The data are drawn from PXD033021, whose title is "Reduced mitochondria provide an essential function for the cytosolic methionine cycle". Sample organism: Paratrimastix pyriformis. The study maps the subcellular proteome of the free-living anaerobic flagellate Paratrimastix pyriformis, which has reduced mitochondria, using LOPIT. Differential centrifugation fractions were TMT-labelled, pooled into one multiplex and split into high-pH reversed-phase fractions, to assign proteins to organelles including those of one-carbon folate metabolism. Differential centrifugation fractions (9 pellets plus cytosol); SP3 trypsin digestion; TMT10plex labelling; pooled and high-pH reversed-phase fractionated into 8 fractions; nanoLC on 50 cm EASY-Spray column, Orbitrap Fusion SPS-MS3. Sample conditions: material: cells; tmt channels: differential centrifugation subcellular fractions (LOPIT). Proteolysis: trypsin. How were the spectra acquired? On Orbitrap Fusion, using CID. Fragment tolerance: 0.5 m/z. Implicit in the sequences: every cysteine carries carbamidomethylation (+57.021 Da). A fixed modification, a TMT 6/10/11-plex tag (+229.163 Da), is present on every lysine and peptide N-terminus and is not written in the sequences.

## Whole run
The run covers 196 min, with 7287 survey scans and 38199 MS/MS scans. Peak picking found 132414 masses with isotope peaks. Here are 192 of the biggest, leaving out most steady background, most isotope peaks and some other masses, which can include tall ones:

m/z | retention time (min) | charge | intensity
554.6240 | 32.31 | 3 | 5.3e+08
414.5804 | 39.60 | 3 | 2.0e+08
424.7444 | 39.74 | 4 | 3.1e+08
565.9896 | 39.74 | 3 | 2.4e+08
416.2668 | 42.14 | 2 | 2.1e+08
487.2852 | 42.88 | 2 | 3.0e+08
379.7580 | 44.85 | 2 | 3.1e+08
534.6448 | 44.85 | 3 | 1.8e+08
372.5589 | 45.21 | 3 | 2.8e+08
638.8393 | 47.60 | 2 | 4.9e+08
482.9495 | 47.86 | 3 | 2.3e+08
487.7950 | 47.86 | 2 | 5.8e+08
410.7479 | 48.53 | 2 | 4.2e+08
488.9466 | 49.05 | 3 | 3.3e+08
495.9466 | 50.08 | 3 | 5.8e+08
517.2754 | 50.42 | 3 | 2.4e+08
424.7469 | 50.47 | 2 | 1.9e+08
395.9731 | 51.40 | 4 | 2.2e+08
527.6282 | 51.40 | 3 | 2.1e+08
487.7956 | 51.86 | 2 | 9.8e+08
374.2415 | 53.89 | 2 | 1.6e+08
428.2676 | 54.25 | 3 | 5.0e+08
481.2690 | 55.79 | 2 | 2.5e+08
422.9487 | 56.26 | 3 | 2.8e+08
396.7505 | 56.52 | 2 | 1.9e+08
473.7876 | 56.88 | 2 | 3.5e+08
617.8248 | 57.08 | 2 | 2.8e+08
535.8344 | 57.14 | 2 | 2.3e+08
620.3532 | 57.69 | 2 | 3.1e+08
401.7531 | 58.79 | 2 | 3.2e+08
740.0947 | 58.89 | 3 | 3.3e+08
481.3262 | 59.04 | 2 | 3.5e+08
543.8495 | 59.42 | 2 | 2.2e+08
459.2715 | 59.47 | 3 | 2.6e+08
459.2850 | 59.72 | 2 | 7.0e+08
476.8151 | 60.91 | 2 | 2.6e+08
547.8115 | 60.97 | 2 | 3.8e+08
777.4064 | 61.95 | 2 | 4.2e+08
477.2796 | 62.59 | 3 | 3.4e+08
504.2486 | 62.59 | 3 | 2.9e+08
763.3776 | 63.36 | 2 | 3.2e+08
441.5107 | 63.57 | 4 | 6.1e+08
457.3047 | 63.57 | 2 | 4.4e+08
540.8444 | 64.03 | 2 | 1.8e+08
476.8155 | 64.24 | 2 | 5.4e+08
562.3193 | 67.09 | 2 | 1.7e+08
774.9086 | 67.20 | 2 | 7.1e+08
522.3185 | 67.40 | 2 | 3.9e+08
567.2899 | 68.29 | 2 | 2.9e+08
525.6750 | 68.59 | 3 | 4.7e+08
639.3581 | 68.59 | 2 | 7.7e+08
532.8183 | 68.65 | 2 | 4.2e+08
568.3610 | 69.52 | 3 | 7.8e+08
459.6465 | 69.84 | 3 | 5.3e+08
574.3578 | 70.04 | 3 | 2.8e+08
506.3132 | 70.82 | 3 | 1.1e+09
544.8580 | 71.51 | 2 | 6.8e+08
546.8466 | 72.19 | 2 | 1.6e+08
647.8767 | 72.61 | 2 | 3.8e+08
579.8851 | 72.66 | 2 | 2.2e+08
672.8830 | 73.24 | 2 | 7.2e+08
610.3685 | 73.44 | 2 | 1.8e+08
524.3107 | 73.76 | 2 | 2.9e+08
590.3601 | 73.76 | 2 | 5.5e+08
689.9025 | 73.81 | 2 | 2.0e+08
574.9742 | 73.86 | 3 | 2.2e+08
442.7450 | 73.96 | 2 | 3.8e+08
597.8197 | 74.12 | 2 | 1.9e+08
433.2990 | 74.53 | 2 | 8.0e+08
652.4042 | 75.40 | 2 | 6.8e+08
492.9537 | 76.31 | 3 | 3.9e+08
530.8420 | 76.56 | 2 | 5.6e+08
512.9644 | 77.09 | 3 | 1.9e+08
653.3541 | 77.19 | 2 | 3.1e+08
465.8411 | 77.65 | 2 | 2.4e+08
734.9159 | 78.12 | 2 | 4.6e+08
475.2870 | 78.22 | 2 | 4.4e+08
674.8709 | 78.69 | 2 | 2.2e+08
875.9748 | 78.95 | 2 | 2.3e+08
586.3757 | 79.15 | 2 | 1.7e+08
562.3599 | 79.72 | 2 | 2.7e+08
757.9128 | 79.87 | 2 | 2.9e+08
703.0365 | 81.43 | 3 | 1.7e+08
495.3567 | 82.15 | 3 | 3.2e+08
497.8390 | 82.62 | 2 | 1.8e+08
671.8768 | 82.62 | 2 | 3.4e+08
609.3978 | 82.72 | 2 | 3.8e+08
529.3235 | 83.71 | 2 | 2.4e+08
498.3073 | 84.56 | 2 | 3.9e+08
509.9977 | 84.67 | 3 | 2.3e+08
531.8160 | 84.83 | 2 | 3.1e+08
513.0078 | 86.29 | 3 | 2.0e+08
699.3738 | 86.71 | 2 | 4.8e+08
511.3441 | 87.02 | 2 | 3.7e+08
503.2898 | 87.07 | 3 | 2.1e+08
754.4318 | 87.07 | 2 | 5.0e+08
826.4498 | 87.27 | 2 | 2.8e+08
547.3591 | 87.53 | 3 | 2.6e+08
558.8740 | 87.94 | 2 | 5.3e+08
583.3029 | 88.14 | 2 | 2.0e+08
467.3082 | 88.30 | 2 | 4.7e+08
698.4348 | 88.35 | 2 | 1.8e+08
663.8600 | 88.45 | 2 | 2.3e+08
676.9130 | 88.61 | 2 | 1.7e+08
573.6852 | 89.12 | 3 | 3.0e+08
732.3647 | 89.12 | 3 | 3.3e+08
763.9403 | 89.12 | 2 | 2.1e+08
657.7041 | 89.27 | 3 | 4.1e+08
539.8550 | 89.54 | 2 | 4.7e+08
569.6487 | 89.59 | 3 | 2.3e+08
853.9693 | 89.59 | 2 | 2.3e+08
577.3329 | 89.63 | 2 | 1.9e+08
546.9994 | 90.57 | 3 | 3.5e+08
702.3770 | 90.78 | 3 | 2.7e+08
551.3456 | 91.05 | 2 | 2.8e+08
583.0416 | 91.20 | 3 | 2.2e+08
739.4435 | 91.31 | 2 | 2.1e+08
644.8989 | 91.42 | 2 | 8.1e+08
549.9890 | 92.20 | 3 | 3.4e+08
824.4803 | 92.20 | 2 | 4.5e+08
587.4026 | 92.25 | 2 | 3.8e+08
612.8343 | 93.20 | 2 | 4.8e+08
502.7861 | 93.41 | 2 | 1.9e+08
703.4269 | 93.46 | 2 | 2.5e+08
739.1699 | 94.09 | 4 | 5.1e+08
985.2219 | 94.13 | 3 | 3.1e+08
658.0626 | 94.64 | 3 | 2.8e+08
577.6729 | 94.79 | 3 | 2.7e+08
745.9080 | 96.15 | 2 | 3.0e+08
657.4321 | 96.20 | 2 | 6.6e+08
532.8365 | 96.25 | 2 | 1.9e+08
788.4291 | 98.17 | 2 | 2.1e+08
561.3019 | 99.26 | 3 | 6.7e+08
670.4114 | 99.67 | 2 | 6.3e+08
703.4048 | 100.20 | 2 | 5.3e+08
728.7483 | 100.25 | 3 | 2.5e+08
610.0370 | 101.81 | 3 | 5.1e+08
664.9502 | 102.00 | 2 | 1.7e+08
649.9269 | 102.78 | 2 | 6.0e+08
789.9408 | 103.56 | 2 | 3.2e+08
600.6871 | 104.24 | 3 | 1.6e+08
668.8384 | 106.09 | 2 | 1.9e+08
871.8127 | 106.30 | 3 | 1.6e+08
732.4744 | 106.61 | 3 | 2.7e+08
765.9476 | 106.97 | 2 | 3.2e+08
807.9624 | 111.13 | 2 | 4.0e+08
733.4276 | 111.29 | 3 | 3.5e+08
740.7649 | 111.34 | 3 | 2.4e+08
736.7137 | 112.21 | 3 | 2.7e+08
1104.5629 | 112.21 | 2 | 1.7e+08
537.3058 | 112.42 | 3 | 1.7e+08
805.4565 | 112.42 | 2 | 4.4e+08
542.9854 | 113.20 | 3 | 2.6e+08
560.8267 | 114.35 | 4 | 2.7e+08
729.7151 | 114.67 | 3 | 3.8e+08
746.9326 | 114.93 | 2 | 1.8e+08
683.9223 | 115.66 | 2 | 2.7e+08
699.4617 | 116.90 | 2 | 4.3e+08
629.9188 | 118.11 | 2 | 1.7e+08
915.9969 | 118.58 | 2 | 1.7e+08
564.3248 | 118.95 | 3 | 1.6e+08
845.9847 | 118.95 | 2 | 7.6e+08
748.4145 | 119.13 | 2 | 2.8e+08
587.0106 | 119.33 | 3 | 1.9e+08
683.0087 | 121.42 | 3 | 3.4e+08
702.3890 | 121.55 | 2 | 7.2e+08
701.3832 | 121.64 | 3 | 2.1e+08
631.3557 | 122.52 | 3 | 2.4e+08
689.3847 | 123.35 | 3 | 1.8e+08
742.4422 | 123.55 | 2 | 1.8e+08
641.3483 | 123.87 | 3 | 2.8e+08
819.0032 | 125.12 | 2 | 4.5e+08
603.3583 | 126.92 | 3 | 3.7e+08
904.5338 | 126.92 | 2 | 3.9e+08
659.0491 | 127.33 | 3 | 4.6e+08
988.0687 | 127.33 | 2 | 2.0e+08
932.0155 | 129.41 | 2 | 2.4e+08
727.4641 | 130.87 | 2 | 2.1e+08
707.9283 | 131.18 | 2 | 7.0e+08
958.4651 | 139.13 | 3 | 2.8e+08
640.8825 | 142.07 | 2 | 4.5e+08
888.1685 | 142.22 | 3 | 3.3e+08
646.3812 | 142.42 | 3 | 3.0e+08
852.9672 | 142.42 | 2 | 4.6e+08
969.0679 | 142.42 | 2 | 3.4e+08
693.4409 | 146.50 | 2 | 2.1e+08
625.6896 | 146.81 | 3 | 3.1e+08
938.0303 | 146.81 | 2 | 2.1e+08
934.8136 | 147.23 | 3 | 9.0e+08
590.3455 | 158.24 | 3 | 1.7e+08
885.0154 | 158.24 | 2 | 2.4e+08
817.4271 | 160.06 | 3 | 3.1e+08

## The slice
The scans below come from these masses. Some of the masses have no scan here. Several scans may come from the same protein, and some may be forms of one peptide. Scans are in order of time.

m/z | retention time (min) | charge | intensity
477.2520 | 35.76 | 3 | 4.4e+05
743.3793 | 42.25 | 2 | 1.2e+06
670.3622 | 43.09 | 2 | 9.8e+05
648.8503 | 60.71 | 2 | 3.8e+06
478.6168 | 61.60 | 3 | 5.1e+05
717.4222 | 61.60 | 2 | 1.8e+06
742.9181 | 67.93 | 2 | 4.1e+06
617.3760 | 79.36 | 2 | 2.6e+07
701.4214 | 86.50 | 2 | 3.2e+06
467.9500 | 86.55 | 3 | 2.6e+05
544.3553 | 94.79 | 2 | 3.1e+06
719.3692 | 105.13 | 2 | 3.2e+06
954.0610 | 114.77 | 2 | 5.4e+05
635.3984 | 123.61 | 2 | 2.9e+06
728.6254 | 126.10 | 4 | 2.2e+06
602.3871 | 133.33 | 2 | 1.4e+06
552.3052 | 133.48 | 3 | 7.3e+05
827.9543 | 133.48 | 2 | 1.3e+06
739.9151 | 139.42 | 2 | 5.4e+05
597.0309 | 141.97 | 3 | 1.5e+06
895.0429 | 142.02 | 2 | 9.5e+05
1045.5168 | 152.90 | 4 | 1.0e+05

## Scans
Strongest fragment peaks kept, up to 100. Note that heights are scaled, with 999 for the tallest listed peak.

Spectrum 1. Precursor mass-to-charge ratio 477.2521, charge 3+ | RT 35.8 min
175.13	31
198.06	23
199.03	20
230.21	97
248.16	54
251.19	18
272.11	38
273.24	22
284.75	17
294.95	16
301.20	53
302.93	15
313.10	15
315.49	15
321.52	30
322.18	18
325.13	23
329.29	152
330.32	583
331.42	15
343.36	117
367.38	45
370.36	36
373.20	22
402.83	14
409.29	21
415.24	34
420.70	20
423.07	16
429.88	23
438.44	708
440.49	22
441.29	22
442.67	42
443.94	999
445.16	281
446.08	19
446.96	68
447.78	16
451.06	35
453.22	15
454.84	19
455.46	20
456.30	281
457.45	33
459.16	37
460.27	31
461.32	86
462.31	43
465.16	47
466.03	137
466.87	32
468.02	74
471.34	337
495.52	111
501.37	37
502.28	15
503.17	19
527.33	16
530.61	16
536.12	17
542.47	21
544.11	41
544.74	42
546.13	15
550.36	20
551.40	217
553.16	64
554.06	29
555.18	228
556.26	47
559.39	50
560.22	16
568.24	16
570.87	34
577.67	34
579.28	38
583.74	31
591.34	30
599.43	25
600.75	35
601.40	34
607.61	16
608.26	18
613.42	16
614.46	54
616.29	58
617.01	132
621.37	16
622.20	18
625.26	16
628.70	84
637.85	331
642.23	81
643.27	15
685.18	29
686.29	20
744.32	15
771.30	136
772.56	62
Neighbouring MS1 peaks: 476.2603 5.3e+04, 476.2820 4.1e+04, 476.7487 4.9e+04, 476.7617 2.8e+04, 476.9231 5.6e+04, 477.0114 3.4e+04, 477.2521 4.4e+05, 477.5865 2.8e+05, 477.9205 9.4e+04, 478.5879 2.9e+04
Assignments:
* 175.13 = y1
* 329.29 = b1
* 330.32 = y5^2
* 343.36 = y3
* 438.44 = y7^2
* 466.03 = b6^2
* 471.34 = precursor-H2O^3
* 551.40 = y9^2
* 555.18 = b3
* 556.26 = b3+i
* 628.70 = b9^2
* 642.23 = b4
* 643.27 = b4+i
* 771.30 = b5
Candidates, best first: {"VPESECRPAR": 0.60, "anything else": 0.40}
From: HECT E3 ubiquitin ligase (PAPYR_1323, A0ABQ8UTH5), if the peptide is right

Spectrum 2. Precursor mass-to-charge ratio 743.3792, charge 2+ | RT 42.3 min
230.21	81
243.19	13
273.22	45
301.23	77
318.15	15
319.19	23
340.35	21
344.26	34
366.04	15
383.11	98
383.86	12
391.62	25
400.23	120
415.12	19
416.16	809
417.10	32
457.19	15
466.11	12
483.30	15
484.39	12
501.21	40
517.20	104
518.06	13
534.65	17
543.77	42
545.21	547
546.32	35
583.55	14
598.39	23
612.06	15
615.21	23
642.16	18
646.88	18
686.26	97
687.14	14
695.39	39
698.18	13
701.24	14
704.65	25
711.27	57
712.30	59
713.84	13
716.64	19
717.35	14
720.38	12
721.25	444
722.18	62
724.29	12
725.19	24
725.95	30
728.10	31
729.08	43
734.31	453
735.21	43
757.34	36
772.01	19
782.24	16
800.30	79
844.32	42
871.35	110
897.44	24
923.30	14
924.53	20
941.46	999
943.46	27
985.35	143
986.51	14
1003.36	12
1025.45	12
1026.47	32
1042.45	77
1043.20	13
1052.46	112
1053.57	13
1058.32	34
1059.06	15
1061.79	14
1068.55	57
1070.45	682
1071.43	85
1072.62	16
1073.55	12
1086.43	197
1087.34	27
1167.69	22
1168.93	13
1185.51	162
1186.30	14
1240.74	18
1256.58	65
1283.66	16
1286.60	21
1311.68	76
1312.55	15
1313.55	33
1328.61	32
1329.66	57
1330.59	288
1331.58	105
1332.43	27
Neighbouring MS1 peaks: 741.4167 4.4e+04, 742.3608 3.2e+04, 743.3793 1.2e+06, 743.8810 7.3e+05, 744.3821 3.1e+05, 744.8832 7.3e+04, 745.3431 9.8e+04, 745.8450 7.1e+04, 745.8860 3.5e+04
Assignments:
* 273.22 = a1
* 301.23 = b1
* 383.11 = y4-NH3
* 400.23 = y4
* 416.16 = b2
* 417.10 = b2+i
* 501.21 = y5
* 517.20 = a3
* 545.21 = b3
* 546.32 = b3+i
* 615.21 = y6
* 686.26 = y7
* 687.14 = y7+i
* 711.27 = b5-H2O
* 712.30 = b5-NH3
* 734.31 = precursor-H2O^2
* 757.34 = y8
* 800.30 = b6
* 844.32 = y9
* 871.35 = b7
* 941.46 = y10
* 985.35 = b8
* 986.51 = b8+i
* 1052.46 = y11-H2O
* 1053.57 = y11-H2O+i
* 1068.55 = b9-H2O
* 1070.45 = y11
* 1071.43 = y11+i
* 1086.43 = b9
* 1087.34 = b9+i
* 1185.51 = y12
* 1311.68 = b12
* 1312.55 = b12+i
Candidates, best first: {"ADEPSAANTPGAR": 0.99}
From: HECT E3 ubiquitin ligase (PAPYR_1323, A0ABQ8UTH5)

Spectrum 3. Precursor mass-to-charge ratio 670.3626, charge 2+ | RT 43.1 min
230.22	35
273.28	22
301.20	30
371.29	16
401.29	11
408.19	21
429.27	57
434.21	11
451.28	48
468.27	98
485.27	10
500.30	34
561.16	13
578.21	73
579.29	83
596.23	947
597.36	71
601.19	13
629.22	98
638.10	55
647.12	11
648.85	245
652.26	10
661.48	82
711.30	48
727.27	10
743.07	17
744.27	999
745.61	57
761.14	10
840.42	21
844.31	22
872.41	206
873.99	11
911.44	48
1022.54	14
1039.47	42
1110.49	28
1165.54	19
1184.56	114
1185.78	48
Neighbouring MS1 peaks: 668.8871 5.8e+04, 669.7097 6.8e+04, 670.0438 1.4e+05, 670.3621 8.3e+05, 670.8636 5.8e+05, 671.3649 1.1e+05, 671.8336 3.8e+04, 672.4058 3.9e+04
Assignments:
* 273.28 = a1
* 301.20 = b1
* 371.29 = y3
* 401.29 = a2
* 429.27 = b2
* 451.28 = y4-NH3
* 468.27 = y4
* 500.30 = b3
* 579.29 = y5-NH3
* 596.23 = y5
* 597.36 = y5+i
* 629.22 = b4
* 661.48 = precursor-H2O^2
* 711.30 = y6
* 744.27 = b5
* 840.42 = y7
* 872.41 = b6
* 911.44 = y8
* 1039.47 = y9
* 1165.54 = b9
Candidates, best first: {"AQAEDQPPVR": 0.99}
From: HECT E3 ubiquitin ligase (PAPYR_1323, A0ABQ8UTH5)

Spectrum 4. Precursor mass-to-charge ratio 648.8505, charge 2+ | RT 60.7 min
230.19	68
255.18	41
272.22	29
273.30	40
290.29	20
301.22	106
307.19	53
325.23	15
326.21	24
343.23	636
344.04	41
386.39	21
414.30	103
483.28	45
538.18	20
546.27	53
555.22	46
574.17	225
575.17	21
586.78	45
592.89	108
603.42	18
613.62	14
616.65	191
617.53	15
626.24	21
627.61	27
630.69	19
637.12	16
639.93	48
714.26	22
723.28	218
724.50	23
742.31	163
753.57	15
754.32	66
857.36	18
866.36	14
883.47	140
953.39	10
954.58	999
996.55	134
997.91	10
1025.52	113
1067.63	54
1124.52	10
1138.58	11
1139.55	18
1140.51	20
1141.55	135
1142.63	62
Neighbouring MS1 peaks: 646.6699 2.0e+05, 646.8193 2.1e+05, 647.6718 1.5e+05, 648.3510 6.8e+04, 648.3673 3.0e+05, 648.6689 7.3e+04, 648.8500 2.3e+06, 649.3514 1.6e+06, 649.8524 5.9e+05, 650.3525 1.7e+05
Assignments:
* 255.18 = y2-NH3
* 272.22 = y2
* 273.30 = a1
* 301.22 = b1
* 326.21 = y3-NH3
* 343.23 = y3
* 386.39 = a2
* 414.30 = b2
* 538.18 = y5-NH3
* 546.27 = a3
* 555.22 = y5
* 574.17 = b3
* 575.17 = b3+i
* 626.24 = y6
* 639.93 = precursor-H2O^2
* 723.28 = y7
* 742.31 = b5
* 883.47 = y8
* 954.58 = b7
* 996.55 = y9
* 1025.52 = b8
Candidates, best first: {"ALCPAPDAPR": 0.99}
From: HECT E3 ubiquitin ligase (PAPYR_1323, A0ABQ8UTH5)

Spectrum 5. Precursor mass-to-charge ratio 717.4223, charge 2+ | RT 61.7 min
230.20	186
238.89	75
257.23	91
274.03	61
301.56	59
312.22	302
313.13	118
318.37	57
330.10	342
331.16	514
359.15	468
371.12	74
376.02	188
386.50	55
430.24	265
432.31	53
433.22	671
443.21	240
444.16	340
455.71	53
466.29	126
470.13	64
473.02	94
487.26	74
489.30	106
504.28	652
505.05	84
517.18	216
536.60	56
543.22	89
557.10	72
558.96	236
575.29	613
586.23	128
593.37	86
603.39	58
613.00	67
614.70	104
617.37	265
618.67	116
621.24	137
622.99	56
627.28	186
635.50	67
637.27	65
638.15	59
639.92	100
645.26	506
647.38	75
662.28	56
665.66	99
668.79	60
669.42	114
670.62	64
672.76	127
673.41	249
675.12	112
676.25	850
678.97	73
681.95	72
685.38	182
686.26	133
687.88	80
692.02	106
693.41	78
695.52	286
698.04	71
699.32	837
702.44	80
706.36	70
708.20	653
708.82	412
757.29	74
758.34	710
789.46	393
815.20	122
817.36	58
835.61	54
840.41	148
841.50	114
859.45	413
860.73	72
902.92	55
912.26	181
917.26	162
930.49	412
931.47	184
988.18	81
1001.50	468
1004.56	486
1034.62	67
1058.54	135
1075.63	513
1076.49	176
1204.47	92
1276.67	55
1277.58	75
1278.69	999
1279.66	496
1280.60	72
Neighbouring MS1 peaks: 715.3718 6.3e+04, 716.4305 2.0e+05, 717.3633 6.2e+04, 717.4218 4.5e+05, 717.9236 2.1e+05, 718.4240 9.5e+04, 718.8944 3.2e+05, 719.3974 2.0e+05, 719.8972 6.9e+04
Assignments:
* 331.16 = a1
* 359.15 = b1
* 430.24 = b2
* 433.22 = y2
* 487.26 = y3-NH3
* 489.30 = a3
* 504.28 = y3
* 517.18 = b3
* 575.29 = y4
* 617.37 = a4
* 627.28 = b4-H2O
* 645.26 = b4
* 676.25 = y5
* 708.20 = precursor-H2O^2
* 758.34 = b5
* 789.46 = y6
* 859.45 = b6
* 930.49 = b7
* 931.47 = b7+i
* 1001.50 = b8
* 1004.56 = y8
* 1058.54 = b9
* 1075.63 = y9
* 1076.49 = y9+i
Candidates, best first: {"EASQLTAAGK": 0.99}
From: HECT E3 ubiquitin ligase (PAPYR_1323, A0ABQ8UTH5)

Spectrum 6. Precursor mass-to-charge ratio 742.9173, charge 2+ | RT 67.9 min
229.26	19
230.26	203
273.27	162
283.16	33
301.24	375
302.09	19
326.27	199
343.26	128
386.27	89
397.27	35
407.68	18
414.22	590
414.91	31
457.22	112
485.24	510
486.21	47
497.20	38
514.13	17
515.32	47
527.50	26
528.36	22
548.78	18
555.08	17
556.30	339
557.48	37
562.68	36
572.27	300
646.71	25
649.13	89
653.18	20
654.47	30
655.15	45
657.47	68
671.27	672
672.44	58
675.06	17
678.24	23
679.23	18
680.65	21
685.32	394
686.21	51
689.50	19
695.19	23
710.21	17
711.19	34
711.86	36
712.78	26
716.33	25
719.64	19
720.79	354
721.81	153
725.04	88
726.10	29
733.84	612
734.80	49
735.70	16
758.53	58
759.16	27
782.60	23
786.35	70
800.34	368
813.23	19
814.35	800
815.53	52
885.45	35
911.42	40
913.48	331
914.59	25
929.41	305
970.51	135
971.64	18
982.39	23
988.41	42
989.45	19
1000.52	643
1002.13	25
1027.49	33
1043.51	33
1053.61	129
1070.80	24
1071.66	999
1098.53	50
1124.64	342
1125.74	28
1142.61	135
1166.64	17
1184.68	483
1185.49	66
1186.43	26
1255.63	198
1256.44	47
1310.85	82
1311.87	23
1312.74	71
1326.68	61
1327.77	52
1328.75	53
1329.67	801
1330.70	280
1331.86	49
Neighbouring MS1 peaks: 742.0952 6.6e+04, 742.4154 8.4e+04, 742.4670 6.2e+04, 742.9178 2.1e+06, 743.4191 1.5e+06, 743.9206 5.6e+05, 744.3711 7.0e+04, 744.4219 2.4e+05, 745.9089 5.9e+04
Assignments:
* 273.27 = a1
* 301.24 = b1
* 343.26 = y3
* 386.27 = a2
* 414.22 = y4 or b2
* 457.22 = a3
* 485.24 = b3
* 486.21 = b3+i
* 497.20 = y5-H2O
* 515.32 = y5
* 556.30 = b4
* 557.48 = b4+i
* 572.27 = y6
* 657.47 = a5
* 671.27 = y7
* 672.44 = y7+i
* 685.32 = b5
* 686.21 = b5+i
* 733.84 = precursor-H2O^2
* 800.34 = y8
* 814.35 = b6
* 815.53 = b6+i
* 885.45 = a7
* 911.42 = y9-H2O
* 913.48 = b7
* 914.59 = b7+i
* 929.41 = y9
* 970.51 = b8
* 971.64 = b8+i
* 982.39 = y10-H2O
* 1000.52 = y10
* 1043.51 = a9
* 1053.61 = b9-H2O
* 1071.66 = y11 or b9
* 1124.64 = b10-H2O
* 1125.74 = b10-H2O+i
* 1142.61 = b10
* 1184.68 = y12
* 1185.49 = y12+i
* 1310.85 = b12
* 1311.87 = b12+i
Candidates, best first: {"ALAAEEVGTAPAR": 0.99}
From: HECT E3 ubiquitin ligase (PAPYR_1323, A0ABQ8UTH5)

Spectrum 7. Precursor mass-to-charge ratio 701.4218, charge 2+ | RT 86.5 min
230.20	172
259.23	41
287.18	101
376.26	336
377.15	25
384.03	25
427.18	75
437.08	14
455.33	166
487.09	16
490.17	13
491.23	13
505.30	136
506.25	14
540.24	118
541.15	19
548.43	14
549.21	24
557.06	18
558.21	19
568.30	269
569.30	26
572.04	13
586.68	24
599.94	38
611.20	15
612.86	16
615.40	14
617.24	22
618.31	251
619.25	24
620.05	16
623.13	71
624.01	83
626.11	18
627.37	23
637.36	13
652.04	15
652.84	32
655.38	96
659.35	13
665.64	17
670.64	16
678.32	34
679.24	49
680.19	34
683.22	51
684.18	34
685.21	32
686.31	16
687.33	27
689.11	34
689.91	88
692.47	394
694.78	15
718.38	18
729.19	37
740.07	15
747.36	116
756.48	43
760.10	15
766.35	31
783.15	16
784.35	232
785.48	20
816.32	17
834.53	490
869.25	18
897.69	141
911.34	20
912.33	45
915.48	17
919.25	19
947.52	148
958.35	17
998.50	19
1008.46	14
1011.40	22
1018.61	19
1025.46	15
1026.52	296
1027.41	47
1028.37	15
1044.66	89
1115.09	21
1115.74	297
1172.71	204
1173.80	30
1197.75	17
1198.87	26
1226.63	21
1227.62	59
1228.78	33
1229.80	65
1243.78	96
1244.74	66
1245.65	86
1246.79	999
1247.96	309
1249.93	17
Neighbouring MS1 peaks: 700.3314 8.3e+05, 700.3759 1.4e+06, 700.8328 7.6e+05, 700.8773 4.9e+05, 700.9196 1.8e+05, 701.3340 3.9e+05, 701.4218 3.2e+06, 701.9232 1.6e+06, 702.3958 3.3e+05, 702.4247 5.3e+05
Assignments:
* 259.23 = a1
* 287.18 = b1
* 376.26 = y1
* 377.15 = y1+i
* 427.18 = a3
* 455.33 = b3
* 505.30 = y2
* 506.25 = y2+i
* 568.30 = b4
* 569.30 = b4+i
* 618.31 = y3
* 619.25 = y3+i
* 627.37 = a5
* 655.38 = b5
* 692.47 = precursor-H2O^2
* 747.36 = y4
* 756.48 = a6
* 766.35 = b6-H2O
* 784.35 = b6
* 785.48 = b6+i
* 834.53 = y5
* 897.69 = b7
* 947.52 = y6
* 1026.52 = b8
* 1027.41 = b8+i
* 1115.74 = y8
Candidates, best first: {"GPALSELEK": 0.99}
From: HECT E3 ubiquitin ligase (PAPYR_1323, A0ABQ8UTH5)

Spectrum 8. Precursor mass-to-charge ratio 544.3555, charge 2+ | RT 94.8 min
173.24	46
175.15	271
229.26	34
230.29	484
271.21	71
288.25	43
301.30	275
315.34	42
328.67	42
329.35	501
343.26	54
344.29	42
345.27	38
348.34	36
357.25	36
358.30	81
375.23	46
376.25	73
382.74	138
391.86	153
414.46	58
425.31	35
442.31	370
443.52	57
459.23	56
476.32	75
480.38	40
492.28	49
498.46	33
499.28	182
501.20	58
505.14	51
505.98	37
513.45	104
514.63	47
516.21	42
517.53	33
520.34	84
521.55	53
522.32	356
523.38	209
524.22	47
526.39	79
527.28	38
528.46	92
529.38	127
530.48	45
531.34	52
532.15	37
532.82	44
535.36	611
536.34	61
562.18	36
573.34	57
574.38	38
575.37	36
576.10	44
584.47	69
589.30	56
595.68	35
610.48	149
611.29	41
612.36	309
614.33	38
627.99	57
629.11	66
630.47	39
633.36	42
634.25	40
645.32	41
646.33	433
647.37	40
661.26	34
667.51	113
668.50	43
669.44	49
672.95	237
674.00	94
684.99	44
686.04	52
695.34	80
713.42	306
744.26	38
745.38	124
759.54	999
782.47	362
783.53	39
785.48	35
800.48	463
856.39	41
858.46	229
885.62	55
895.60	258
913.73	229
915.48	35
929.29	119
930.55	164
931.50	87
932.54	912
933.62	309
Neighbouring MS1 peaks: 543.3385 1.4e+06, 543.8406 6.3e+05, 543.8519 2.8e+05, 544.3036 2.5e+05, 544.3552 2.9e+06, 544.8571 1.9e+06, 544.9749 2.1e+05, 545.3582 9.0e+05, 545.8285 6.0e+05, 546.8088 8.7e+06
Assignments:
* 175.15 = y1
* 271.21 = y2-NH3
* 288.25 = y2
* 301.30 = a1
* 329.35 = b1
* 357.25 = y3-H2O
* 375.23 = y3
* 442.31 = b2
* 459.23 = y4-NH3
* 476.32 = y4
* 499.28 = b3
* 535.36 = precursor-H2O^2
* 589.30 = y5
* 612.36 = b4
* 646.33 = y6
* 647.37 = y6+i
* 713.42 = b5
* 759.54 = y7
* 782.47 = b6-H2O
* 783.53 = b6-H2O+i
* 800.48 = b6
* 895.60 = b7-H2O
Candidates, best first: {"VLGLTSIR": 0.99}
From: HECT E3 ubiquitin ligase (PAPYR_1323, A0ABQ8UTH5)

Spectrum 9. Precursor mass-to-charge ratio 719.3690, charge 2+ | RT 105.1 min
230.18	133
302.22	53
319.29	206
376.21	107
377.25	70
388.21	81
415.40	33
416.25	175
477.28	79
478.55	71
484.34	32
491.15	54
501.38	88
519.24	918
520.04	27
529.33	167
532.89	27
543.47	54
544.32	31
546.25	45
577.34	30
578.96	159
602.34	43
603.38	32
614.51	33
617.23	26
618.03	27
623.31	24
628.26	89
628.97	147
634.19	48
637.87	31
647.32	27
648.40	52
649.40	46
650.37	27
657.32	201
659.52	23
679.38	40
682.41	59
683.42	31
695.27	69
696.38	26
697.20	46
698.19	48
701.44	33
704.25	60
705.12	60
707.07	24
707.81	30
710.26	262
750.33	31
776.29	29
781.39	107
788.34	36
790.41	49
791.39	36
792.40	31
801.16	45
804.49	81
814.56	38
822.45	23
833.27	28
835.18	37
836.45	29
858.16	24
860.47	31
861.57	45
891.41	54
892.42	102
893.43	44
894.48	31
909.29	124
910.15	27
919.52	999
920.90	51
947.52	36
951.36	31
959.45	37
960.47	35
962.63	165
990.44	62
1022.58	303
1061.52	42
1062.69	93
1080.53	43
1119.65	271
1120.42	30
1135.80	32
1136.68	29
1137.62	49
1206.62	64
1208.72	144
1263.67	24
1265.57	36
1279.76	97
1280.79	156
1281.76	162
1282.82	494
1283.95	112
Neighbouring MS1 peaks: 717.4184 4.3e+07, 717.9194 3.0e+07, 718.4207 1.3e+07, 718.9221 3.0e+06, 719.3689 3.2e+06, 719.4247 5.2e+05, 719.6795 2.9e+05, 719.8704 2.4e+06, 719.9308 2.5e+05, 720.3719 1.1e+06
Assignments:
* 302.22 = y3-NH3
* 319.29 = y3
* 388.21 = a1
* 416.25 = b1
* 501.38 = a2
* 519.24 = y5
* 529.33 = b2
* 617.23 = y6-NH3
* 657.32 = b3
* 710.26 = precursor-H2O^2
* 781.39 = y7
* 804.49 = b4
* 891.41 = y8-H2O
* 892.42 = y8-NH3
* 893.43 = y8-NH3+i
* 909.29 = y8
* 910.15 = y8+i
* 919.52 = b5
* 990.44 = b6
* 1022.58 = y9
* 1119.65 = b7
* 1206.62 = b8
* 1263.67 = b9
Candidates, best first: {"WLQFDAESGR": 0.99}
From: HECT E3 ubiquitin ligase (PAPYR_1323, A0ABQ8UTH5)

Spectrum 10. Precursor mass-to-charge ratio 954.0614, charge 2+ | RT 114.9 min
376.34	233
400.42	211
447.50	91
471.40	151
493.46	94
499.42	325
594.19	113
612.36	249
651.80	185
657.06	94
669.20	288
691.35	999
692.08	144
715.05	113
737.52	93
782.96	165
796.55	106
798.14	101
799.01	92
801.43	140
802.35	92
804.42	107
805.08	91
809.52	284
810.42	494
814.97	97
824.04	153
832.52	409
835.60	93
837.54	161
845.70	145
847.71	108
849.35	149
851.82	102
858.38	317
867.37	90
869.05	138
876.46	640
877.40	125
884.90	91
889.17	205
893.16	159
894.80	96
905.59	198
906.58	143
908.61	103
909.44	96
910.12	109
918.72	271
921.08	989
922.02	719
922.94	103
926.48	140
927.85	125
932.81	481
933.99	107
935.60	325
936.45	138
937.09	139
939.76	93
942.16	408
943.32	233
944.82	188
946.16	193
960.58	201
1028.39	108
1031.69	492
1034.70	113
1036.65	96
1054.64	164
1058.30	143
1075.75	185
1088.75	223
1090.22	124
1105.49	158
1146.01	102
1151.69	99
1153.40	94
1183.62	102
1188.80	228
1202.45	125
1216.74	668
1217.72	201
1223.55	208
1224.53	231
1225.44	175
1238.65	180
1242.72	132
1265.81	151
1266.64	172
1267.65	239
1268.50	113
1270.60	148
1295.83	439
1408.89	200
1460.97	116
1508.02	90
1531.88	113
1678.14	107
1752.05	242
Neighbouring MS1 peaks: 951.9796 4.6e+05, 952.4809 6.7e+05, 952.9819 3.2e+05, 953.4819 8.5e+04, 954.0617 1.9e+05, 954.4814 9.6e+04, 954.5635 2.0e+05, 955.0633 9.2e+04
Assignments:
* 376.34 = y1
* 400.42 = b2
* 447.50 = y2
* 471.40 = a3
* 499.42 = b3
* 612.36 = b4
* 691.35 = y4
* 801.43 = y5-H2O
* 802.35 = y5-H2O+i
* 832.52 = b6
* 858.38 = y6-H2O
* 876.46 = y6
* 877.40 = y6+i
* 960.58 = b7
* 1031.69 = b8
* 1075.75 = y8
* 1088.75 = b9
* 1216.74 = b10
* 1217.72 = b10+i
* 1238.65 = y9
* 1295.83 = y10
* 1408.89 = y11
* 1460.97 = b12
* 1508.02 = y12
* 1531.88 = b13
Candidates, best first: {"GLVLGYQAGQPFAK": 0.99}
From: HECT E3 ubiquitin ligase (PAPYR_1323, A0ABQ8UTH5)

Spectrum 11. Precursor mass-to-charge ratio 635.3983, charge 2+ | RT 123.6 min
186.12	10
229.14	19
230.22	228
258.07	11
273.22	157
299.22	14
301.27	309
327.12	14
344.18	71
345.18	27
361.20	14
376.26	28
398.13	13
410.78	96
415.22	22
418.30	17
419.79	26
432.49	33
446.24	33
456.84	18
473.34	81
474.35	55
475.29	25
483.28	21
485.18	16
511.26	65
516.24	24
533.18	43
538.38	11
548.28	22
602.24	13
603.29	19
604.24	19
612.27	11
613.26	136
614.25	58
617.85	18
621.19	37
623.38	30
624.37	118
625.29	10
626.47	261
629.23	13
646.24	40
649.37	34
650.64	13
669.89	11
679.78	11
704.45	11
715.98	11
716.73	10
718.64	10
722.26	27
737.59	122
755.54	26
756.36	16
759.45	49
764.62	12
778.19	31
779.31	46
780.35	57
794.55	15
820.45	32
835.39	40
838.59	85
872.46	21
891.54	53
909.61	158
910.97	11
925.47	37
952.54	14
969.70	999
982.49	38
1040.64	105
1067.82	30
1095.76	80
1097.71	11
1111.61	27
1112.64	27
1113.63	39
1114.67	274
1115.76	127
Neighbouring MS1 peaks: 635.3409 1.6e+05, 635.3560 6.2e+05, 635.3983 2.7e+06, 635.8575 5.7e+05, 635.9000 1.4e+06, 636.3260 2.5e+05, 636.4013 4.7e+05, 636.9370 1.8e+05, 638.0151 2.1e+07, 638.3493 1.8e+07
Assignments:
* 273.22 = a1
* 301.27 = b1
* 344.18 = y2-NH3
* 415.22 = y3-NH3
* 483.28 = a3
* 511.26 = b3
* 516.24 = y4-NH3
* 533.18 = y4
* 624.37 = b4
* 625.29 = b4+i
* 626.47 = precursor-H2O^2
* 737.59 = b5
* 759.45 = y6
* 820.45 = b6-H2O
* 838.59 = b6
* 872.46 = y7
* 891.54 = b7-H2O
* 909.61 = b7
* 969.70 = y8
* 1095.76 = b8
Candidates, best first: {"APLLLTAWR": 0.99}
From: HECT E3 ubiquitin ligase (PAPYR_1323, A0ABQ8UTH5)

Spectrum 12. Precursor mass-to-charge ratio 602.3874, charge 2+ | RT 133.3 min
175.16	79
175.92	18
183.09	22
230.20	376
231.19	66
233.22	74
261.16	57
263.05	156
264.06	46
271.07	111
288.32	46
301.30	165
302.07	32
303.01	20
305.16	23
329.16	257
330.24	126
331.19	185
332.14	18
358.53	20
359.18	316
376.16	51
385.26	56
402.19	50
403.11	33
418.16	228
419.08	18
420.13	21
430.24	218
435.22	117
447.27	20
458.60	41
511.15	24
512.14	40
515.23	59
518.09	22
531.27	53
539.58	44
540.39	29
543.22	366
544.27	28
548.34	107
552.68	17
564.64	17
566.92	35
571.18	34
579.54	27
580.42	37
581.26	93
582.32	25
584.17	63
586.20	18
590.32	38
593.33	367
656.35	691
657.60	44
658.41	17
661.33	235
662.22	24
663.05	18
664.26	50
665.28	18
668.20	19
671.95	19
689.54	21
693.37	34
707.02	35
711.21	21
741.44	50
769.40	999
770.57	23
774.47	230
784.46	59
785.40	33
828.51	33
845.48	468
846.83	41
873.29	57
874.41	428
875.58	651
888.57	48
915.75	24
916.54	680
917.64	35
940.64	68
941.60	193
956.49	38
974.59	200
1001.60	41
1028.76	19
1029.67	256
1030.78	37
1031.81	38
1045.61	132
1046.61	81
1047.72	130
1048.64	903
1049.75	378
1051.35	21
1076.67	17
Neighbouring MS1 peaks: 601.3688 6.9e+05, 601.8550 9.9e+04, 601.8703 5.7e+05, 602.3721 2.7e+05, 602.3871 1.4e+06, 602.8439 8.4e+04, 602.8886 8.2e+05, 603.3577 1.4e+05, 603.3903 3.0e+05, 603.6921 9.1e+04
Assignments:
* 175.16 = y1
* 271.07 = y2-NH3
* 331.19 = a1
* 359.18 = b1
* 402.19 = a2
* 418.16 = y3-NH3
* 419.08 = y3-NH3+i
* 430.24 = b2
* 435.22 = y3
* 515.23 = a3
* 531.27 = y4-NH3
* 543.22 = b3
* 544.27 = b3+i
* 548.34 = y4
* 593.33 = precursor-H2O^2
* 656.35 = b4
* 661.33 = y5
* 662.22 = y5+i
* 741.44 = a5
* 769.40 = b5
* 770.57 = b5+i
* 774.47 = y6
* 828.51 = y7-NH3
* 845.48 = y7
* 916.54 = b6
* 917.64 = b6+i
* 1001.60 = a7
* 1029.67 = b7
* 1030.78 = b7+i
Candidates, best first: {"EAILIFLR": 0.99}
From: HECT E3 ubiquitin ligase (PAPYR_1323, A0ABQ8UTH5)

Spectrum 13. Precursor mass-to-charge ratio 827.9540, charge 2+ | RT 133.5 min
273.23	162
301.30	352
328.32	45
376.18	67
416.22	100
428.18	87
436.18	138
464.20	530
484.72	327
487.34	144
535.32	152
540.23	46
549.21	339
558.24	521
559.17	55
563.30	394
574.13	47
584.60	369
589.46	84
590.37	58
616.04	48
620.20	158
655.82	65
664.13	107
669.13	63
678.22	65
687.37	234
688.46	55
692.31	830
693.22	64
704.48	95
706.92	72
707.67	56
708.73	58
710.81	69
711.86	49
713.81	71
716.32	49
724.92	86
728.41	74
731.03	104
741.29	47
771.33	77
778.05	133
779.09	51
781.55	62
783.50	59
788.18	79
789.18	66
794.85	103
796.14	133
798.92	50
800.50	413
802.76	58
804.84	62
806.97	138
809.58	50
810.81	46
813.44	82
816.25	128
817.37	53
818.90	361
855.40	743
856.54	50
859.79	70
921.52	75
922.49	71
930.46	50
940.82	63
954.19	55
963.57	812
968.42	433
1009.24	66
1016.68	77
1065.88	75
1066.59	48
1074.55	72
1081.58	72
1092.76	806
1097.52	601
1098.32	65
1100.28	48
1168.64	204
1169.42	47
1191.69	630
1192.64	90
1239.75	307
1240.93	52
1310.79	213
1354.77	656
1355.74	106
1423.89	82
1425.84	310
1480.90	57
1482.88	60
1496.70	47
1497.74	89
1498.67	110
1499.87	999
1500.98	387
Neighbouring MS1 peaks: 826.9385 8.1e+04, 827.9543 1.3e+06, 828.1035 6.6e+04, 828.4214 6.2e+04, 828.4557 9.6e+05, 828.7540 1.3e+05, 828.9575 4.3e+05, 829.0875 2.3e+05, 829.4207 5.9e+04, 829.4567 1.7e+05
Assignments:
* 273.23 = a1
* 301.30 = b1
* 328.32 = y3-NH3
* 416.22 = y4
* 436.18 = a2
* 464.20 = b2
* 487.34 = y5
* 535.32 = a3
* 558.24 = y6
* 559.17 = y6+i
* 563.30 = b3
* 687.37 = y7
* 688.46 = y7+i
* 692.31 = b4
* 693.22 = b4+i
* 783.50 = y8-NH3
* 800.50 = y8
* 818.90 = precursor-H2O^2
* 855.40 = b5
* 856.54 = b5+i
* 963.57 = y9
* 968.42 = b6
* 1074.55 = y10-H2O
* 1092.76 = y10
* 1097.52 = b7
* 1168.64 = b8
* 1191.69 = y11
* 1192.64 = y11+i
* 1239.75 = b9
* 1240.93 = b9+i
* 1310.79 = b10
* 1354.77 = y12
* 1355.74 = y12+i
* 1423.89 = b11
* 1480.90 = b12
Candidates, best first: {"AYVEYLEAAALGR": 0.99}
From: HECT E3 ubiquitin ligase (PAPYR_1323, A0ABQ8UTH5)

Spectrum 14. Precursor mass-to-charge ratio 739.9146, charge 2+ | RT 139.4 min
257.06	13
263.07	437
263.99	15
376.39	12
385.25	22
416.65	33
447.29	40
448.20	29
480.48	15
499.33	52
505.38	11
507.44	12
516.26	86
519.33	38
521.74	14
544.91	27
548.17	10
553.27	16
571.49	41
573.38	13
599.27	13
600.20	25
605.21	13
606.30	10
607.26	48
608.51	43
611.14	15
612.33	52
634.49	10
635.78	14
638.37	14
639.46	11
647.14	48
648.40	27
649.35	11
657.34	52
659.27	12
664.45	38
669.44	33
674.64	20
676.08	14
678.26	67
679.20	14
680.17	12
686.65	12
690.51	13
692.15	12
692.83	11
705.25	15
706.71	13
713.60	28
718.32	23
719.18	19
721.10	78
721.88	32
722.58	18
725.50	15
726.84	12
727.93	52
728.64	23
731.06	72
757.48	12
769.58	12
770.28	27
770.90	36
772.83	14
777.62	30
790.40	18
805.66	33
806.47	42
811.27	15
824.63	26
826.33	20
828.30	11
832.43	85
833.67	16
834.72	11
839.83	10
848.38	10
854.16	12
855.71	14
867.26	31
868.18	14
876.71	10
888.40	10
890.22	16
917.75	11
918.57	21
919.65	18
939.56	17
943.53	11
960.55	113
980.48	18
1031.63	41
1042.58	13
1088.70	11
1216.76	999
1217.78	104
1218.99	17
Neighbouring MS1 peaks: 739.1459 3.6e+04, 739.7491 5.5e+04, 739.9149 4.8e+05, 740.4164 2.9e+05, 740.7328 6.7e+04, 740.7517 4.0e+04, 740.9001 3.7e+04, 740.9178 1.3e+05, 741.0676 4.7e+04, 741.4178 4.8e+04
Compared with scan 10, the neutral mass is about 428.29 Da lighter. The peaks in common include scan 10's b3, b4, b6, b7, b8 and b10. Moved by the same mass: scan 10's y4 to 263.07 (y2 here), y10 to 867.26 (y8 here).
Assignments:
* 263.07 = y2
* 499.33 = b3
* 519.33 = y5
* 612.33 = b4
* 669.44 = b5
* 731.06 = precursor-H2O^2
* 832.43 = b6
* 867.26 = y8
* 868.18 = y8+i
* 960.55 = b7
* 1031.63 = b8
* 1216.76 = b10
* 1217.78 = b10+i
Candidates, best first: {"GLVLGYQAGQPF": 0.99}
From: HECT E3 ubiquitin ligase (PAPYR_1323, A0ABQ8UTH5)

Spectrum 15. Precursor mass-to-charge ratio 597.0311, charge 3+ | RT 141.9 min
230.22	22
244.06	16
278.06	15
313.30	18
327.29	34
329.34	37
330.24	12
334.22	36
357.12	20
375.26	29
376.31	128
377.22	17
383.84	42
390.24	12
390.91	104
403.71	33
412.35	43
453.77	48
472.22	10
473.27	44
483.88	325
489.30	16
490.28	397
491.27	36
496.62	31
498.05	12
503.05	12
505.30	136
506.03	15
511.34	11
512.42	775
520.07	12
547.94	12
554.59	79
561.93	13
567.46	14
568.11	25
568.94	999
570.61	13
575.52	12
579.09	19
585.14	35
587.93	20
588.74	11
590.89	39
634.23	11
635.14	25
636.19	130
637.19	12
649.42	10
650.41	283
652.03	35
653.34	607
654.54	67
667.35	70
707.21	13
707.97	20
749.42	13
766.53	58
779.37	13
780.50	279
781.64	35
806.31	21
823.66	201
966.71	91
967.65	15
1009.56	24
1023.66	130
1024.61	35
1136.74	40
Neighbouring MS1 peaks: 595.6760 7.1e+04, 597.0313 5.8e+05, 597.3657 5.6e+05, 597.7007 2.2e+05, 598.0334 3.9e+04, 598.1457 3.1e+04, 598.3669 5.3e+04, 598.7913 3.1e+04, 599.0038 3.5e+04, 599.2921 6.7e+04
Assignments:
* 327.29 = y3^2
* 329.34 = b1
* 376.31 = y1
* 377.22 = y1+i
* 383.84 = y4^2
* 390.91 = b5^2
* 412.35 = y5^2
* 473.27 = y2-NH3
* 483.88 = b6^2
* 490.28 = y2
* 491.27 = y2+i
* 505.30 = y6^2
* 512.42 = b7^2
* 568.94 = b8^2
* 636.19 = y3-NH3
* 637.19 = y3-NH3+i
* 650.41 = b9^2 or b4-NH3
* 653.34 = y3
* 654.54 = y3+i
* 667.35 = b4
* 766.53 = y4
* 780.50 = b5
* 781.64 = b5+i
* 823.66 = y5
* 966.71 = b6
* 967.65 = b6+i
* 1009.56 = y6
* 1023.66 = b7
* 1024.61 = b7+i
* 1136.74 = b8
Candidates, best first: {"VPQLLWGIYNK": 0.99}
From: HECT E3 ubiquitin ligase (PAPYR_1323, A0ABQ8UTH5)

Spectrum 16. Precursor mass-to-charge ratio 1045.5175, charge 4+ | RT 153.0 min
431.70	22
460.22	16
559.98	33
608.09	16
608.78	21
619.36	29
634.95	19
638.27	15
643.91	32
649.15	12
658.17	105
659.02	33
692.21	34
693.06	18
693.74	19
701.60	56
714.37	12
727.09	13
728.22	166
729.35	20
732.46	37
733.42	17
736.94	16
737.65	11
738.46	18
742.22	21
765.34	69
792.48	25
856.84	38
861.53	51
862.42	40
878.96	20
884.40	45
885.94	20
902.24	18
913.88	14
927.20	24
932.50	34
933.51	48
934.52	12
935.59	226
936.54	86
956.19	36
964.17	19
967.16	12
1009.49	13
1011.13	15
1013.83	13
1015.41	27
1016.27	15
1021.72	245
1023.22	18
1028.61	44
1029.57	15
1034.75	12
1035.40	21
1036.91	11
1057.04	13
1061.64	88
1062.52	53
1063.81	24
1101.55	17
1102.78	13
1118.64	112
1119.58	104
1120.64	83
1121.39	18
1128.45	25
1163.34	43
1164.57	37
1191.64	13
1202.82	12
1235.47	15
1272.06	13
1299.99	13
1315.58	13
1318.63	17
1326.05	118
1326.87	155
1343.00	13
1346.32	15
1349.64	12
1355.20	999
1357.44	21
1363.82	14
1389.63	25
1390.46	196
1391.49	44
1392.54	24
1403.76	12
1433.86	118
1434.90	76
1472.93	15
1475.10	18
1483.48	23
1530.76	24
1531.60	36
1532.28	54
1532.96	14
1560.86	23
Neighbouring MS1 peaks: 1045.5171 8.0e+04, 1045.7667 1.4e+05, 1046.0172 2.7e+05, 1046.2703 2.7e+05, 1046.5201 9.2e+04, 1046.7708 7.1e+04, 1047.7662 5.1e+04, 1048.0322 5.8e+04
Assignments:
* 619.36 = b3
* 658.17 = b10^2
* 732.46 = b4
* 733.42 = b4+i
* 792.48 = y13^2
* 861.53 = b5
* 932.50 = b6
* 1061.64 = b7
* 1062.52 = b7+i
* 1118.64 = b8
* 1163.34 = y20^2
* 1326.05 = y23^2
* 1531.60 = y28^2
Candidates, best first: {"IFELEAEGPVSAGPEVAADELIETPHPYPNSDDWVR": 0.99}
From: HECT E3 ubiquitin ligase (PAPYR_1323, A0ABQ8UTH5)

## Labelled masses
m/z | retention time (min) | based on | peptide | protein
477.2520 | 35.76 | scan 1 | VPESECRPAR (uncertain) | HECT E3 ubiquitin ligase (A0ABQ8UTH5), if the peptide is right
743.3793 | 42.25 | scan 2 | ADEPSAANTPGAR | HECT E3 ubiquitin ligase (A0ABQ8UTH5)
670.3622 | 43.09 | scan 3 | AQAEDQPPVR | HECT E3 ubiquitin ligase (A0ABQ8UTH5)
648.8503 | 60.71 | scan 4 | ALCPAPDAPR | HECT E3 ubiquitin ligase (A0ABQ8UTH5)
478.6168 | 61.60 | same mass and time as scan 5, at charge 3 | EASQLTAAGK | HECT E3 ubiquitin ligase (A0ABQ8UTH5)
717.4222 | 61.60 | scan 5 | EASQLTAAGK | HECT E3 ubiquitin ligase (A0ABQ8UTH5)
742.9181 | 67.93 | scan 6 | ALAAEEVGTAPAR | HECT E3 ubiquitin ligase (A0ABQ8UTH5)
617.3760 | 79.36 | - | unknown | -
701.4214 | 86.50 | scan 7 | GPALSELEK | HECT E3 ubiquitin ligase (A0ABQ8UTH5)
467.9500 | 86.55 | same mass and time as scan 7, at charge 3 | GPALSELEK | HECT E3 ubiquitin ligase (A0ABQ8UTH5)
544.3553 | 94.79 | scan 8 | VLGLTSIR | HECT E3 ubiquitin ligase (A0ABQ8UTH5)
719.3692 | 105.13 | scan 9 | WLQFDAESGR | HECT E3 ubiquitin ligase (A0ABQ8UTH5)
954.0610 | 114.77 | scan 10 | GLVLGYQAGQPFAK | HECT E3 ubiquitin ligase (A0ABQ8UTH5)
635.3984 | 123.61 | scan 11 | APLLLTAWR | HECT E3 ubiquitin ligase (A0ABQ8UTH5)
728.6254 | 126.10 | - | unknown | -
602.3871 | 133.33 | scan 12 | EAILIFLR | HECT E3 ubiquitin ligase (A0ABQ8UTH5)
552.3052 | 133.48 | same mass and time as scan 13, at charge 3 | AYVEYLEAAALGR | HECT E3 ubiquitin ligase (A0ABQ8UTH5)
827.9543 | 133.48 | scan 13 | AYVEYLEAAALGR | HECT E3 ubiquitin ligase (A0ABQ8UTH5)
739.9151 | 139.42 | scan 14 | GLVLGYQAGQPF | HECT E3 ubiquitin ligase (A0ABQ8UTH5)
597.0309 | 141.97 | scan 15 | VPQLLWGIYNK | HECT E3 ubiquitin ligase (A0ABQ8UTH5)
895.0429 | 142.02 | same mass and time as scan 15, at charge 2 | VPQLLWGIYNK | HECT E3 ubiquitin ligase (A0ABQ8UTH5)
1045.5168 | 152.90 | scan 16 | IFELEAEGPVSAGPEVAADELIETPHPYPNSDDWVR | HECT E3 ubiquitin ligase (A0ABQ8UTH5)

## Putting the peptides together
- Scans 2, 3, 4, 5, 6, 7, 8, 9, 10, 11, 12, 13, 14, 15 and 16: 15 peptides of HECT E3 ubiquitin ligase (PAPYR_1323, A0ABQ8UTH5). These scans cover residues 529-538, 967-976, 1063-1098, 1279-1287, 1423-1435, 1499-1507, 1694-1701, 1710-1717, 1927-1939, 2194-2207, 2368-2377, 2460-2470, 2577-2589 and 3026-3035 of its 5162 residues. Scan 1 may belong here too.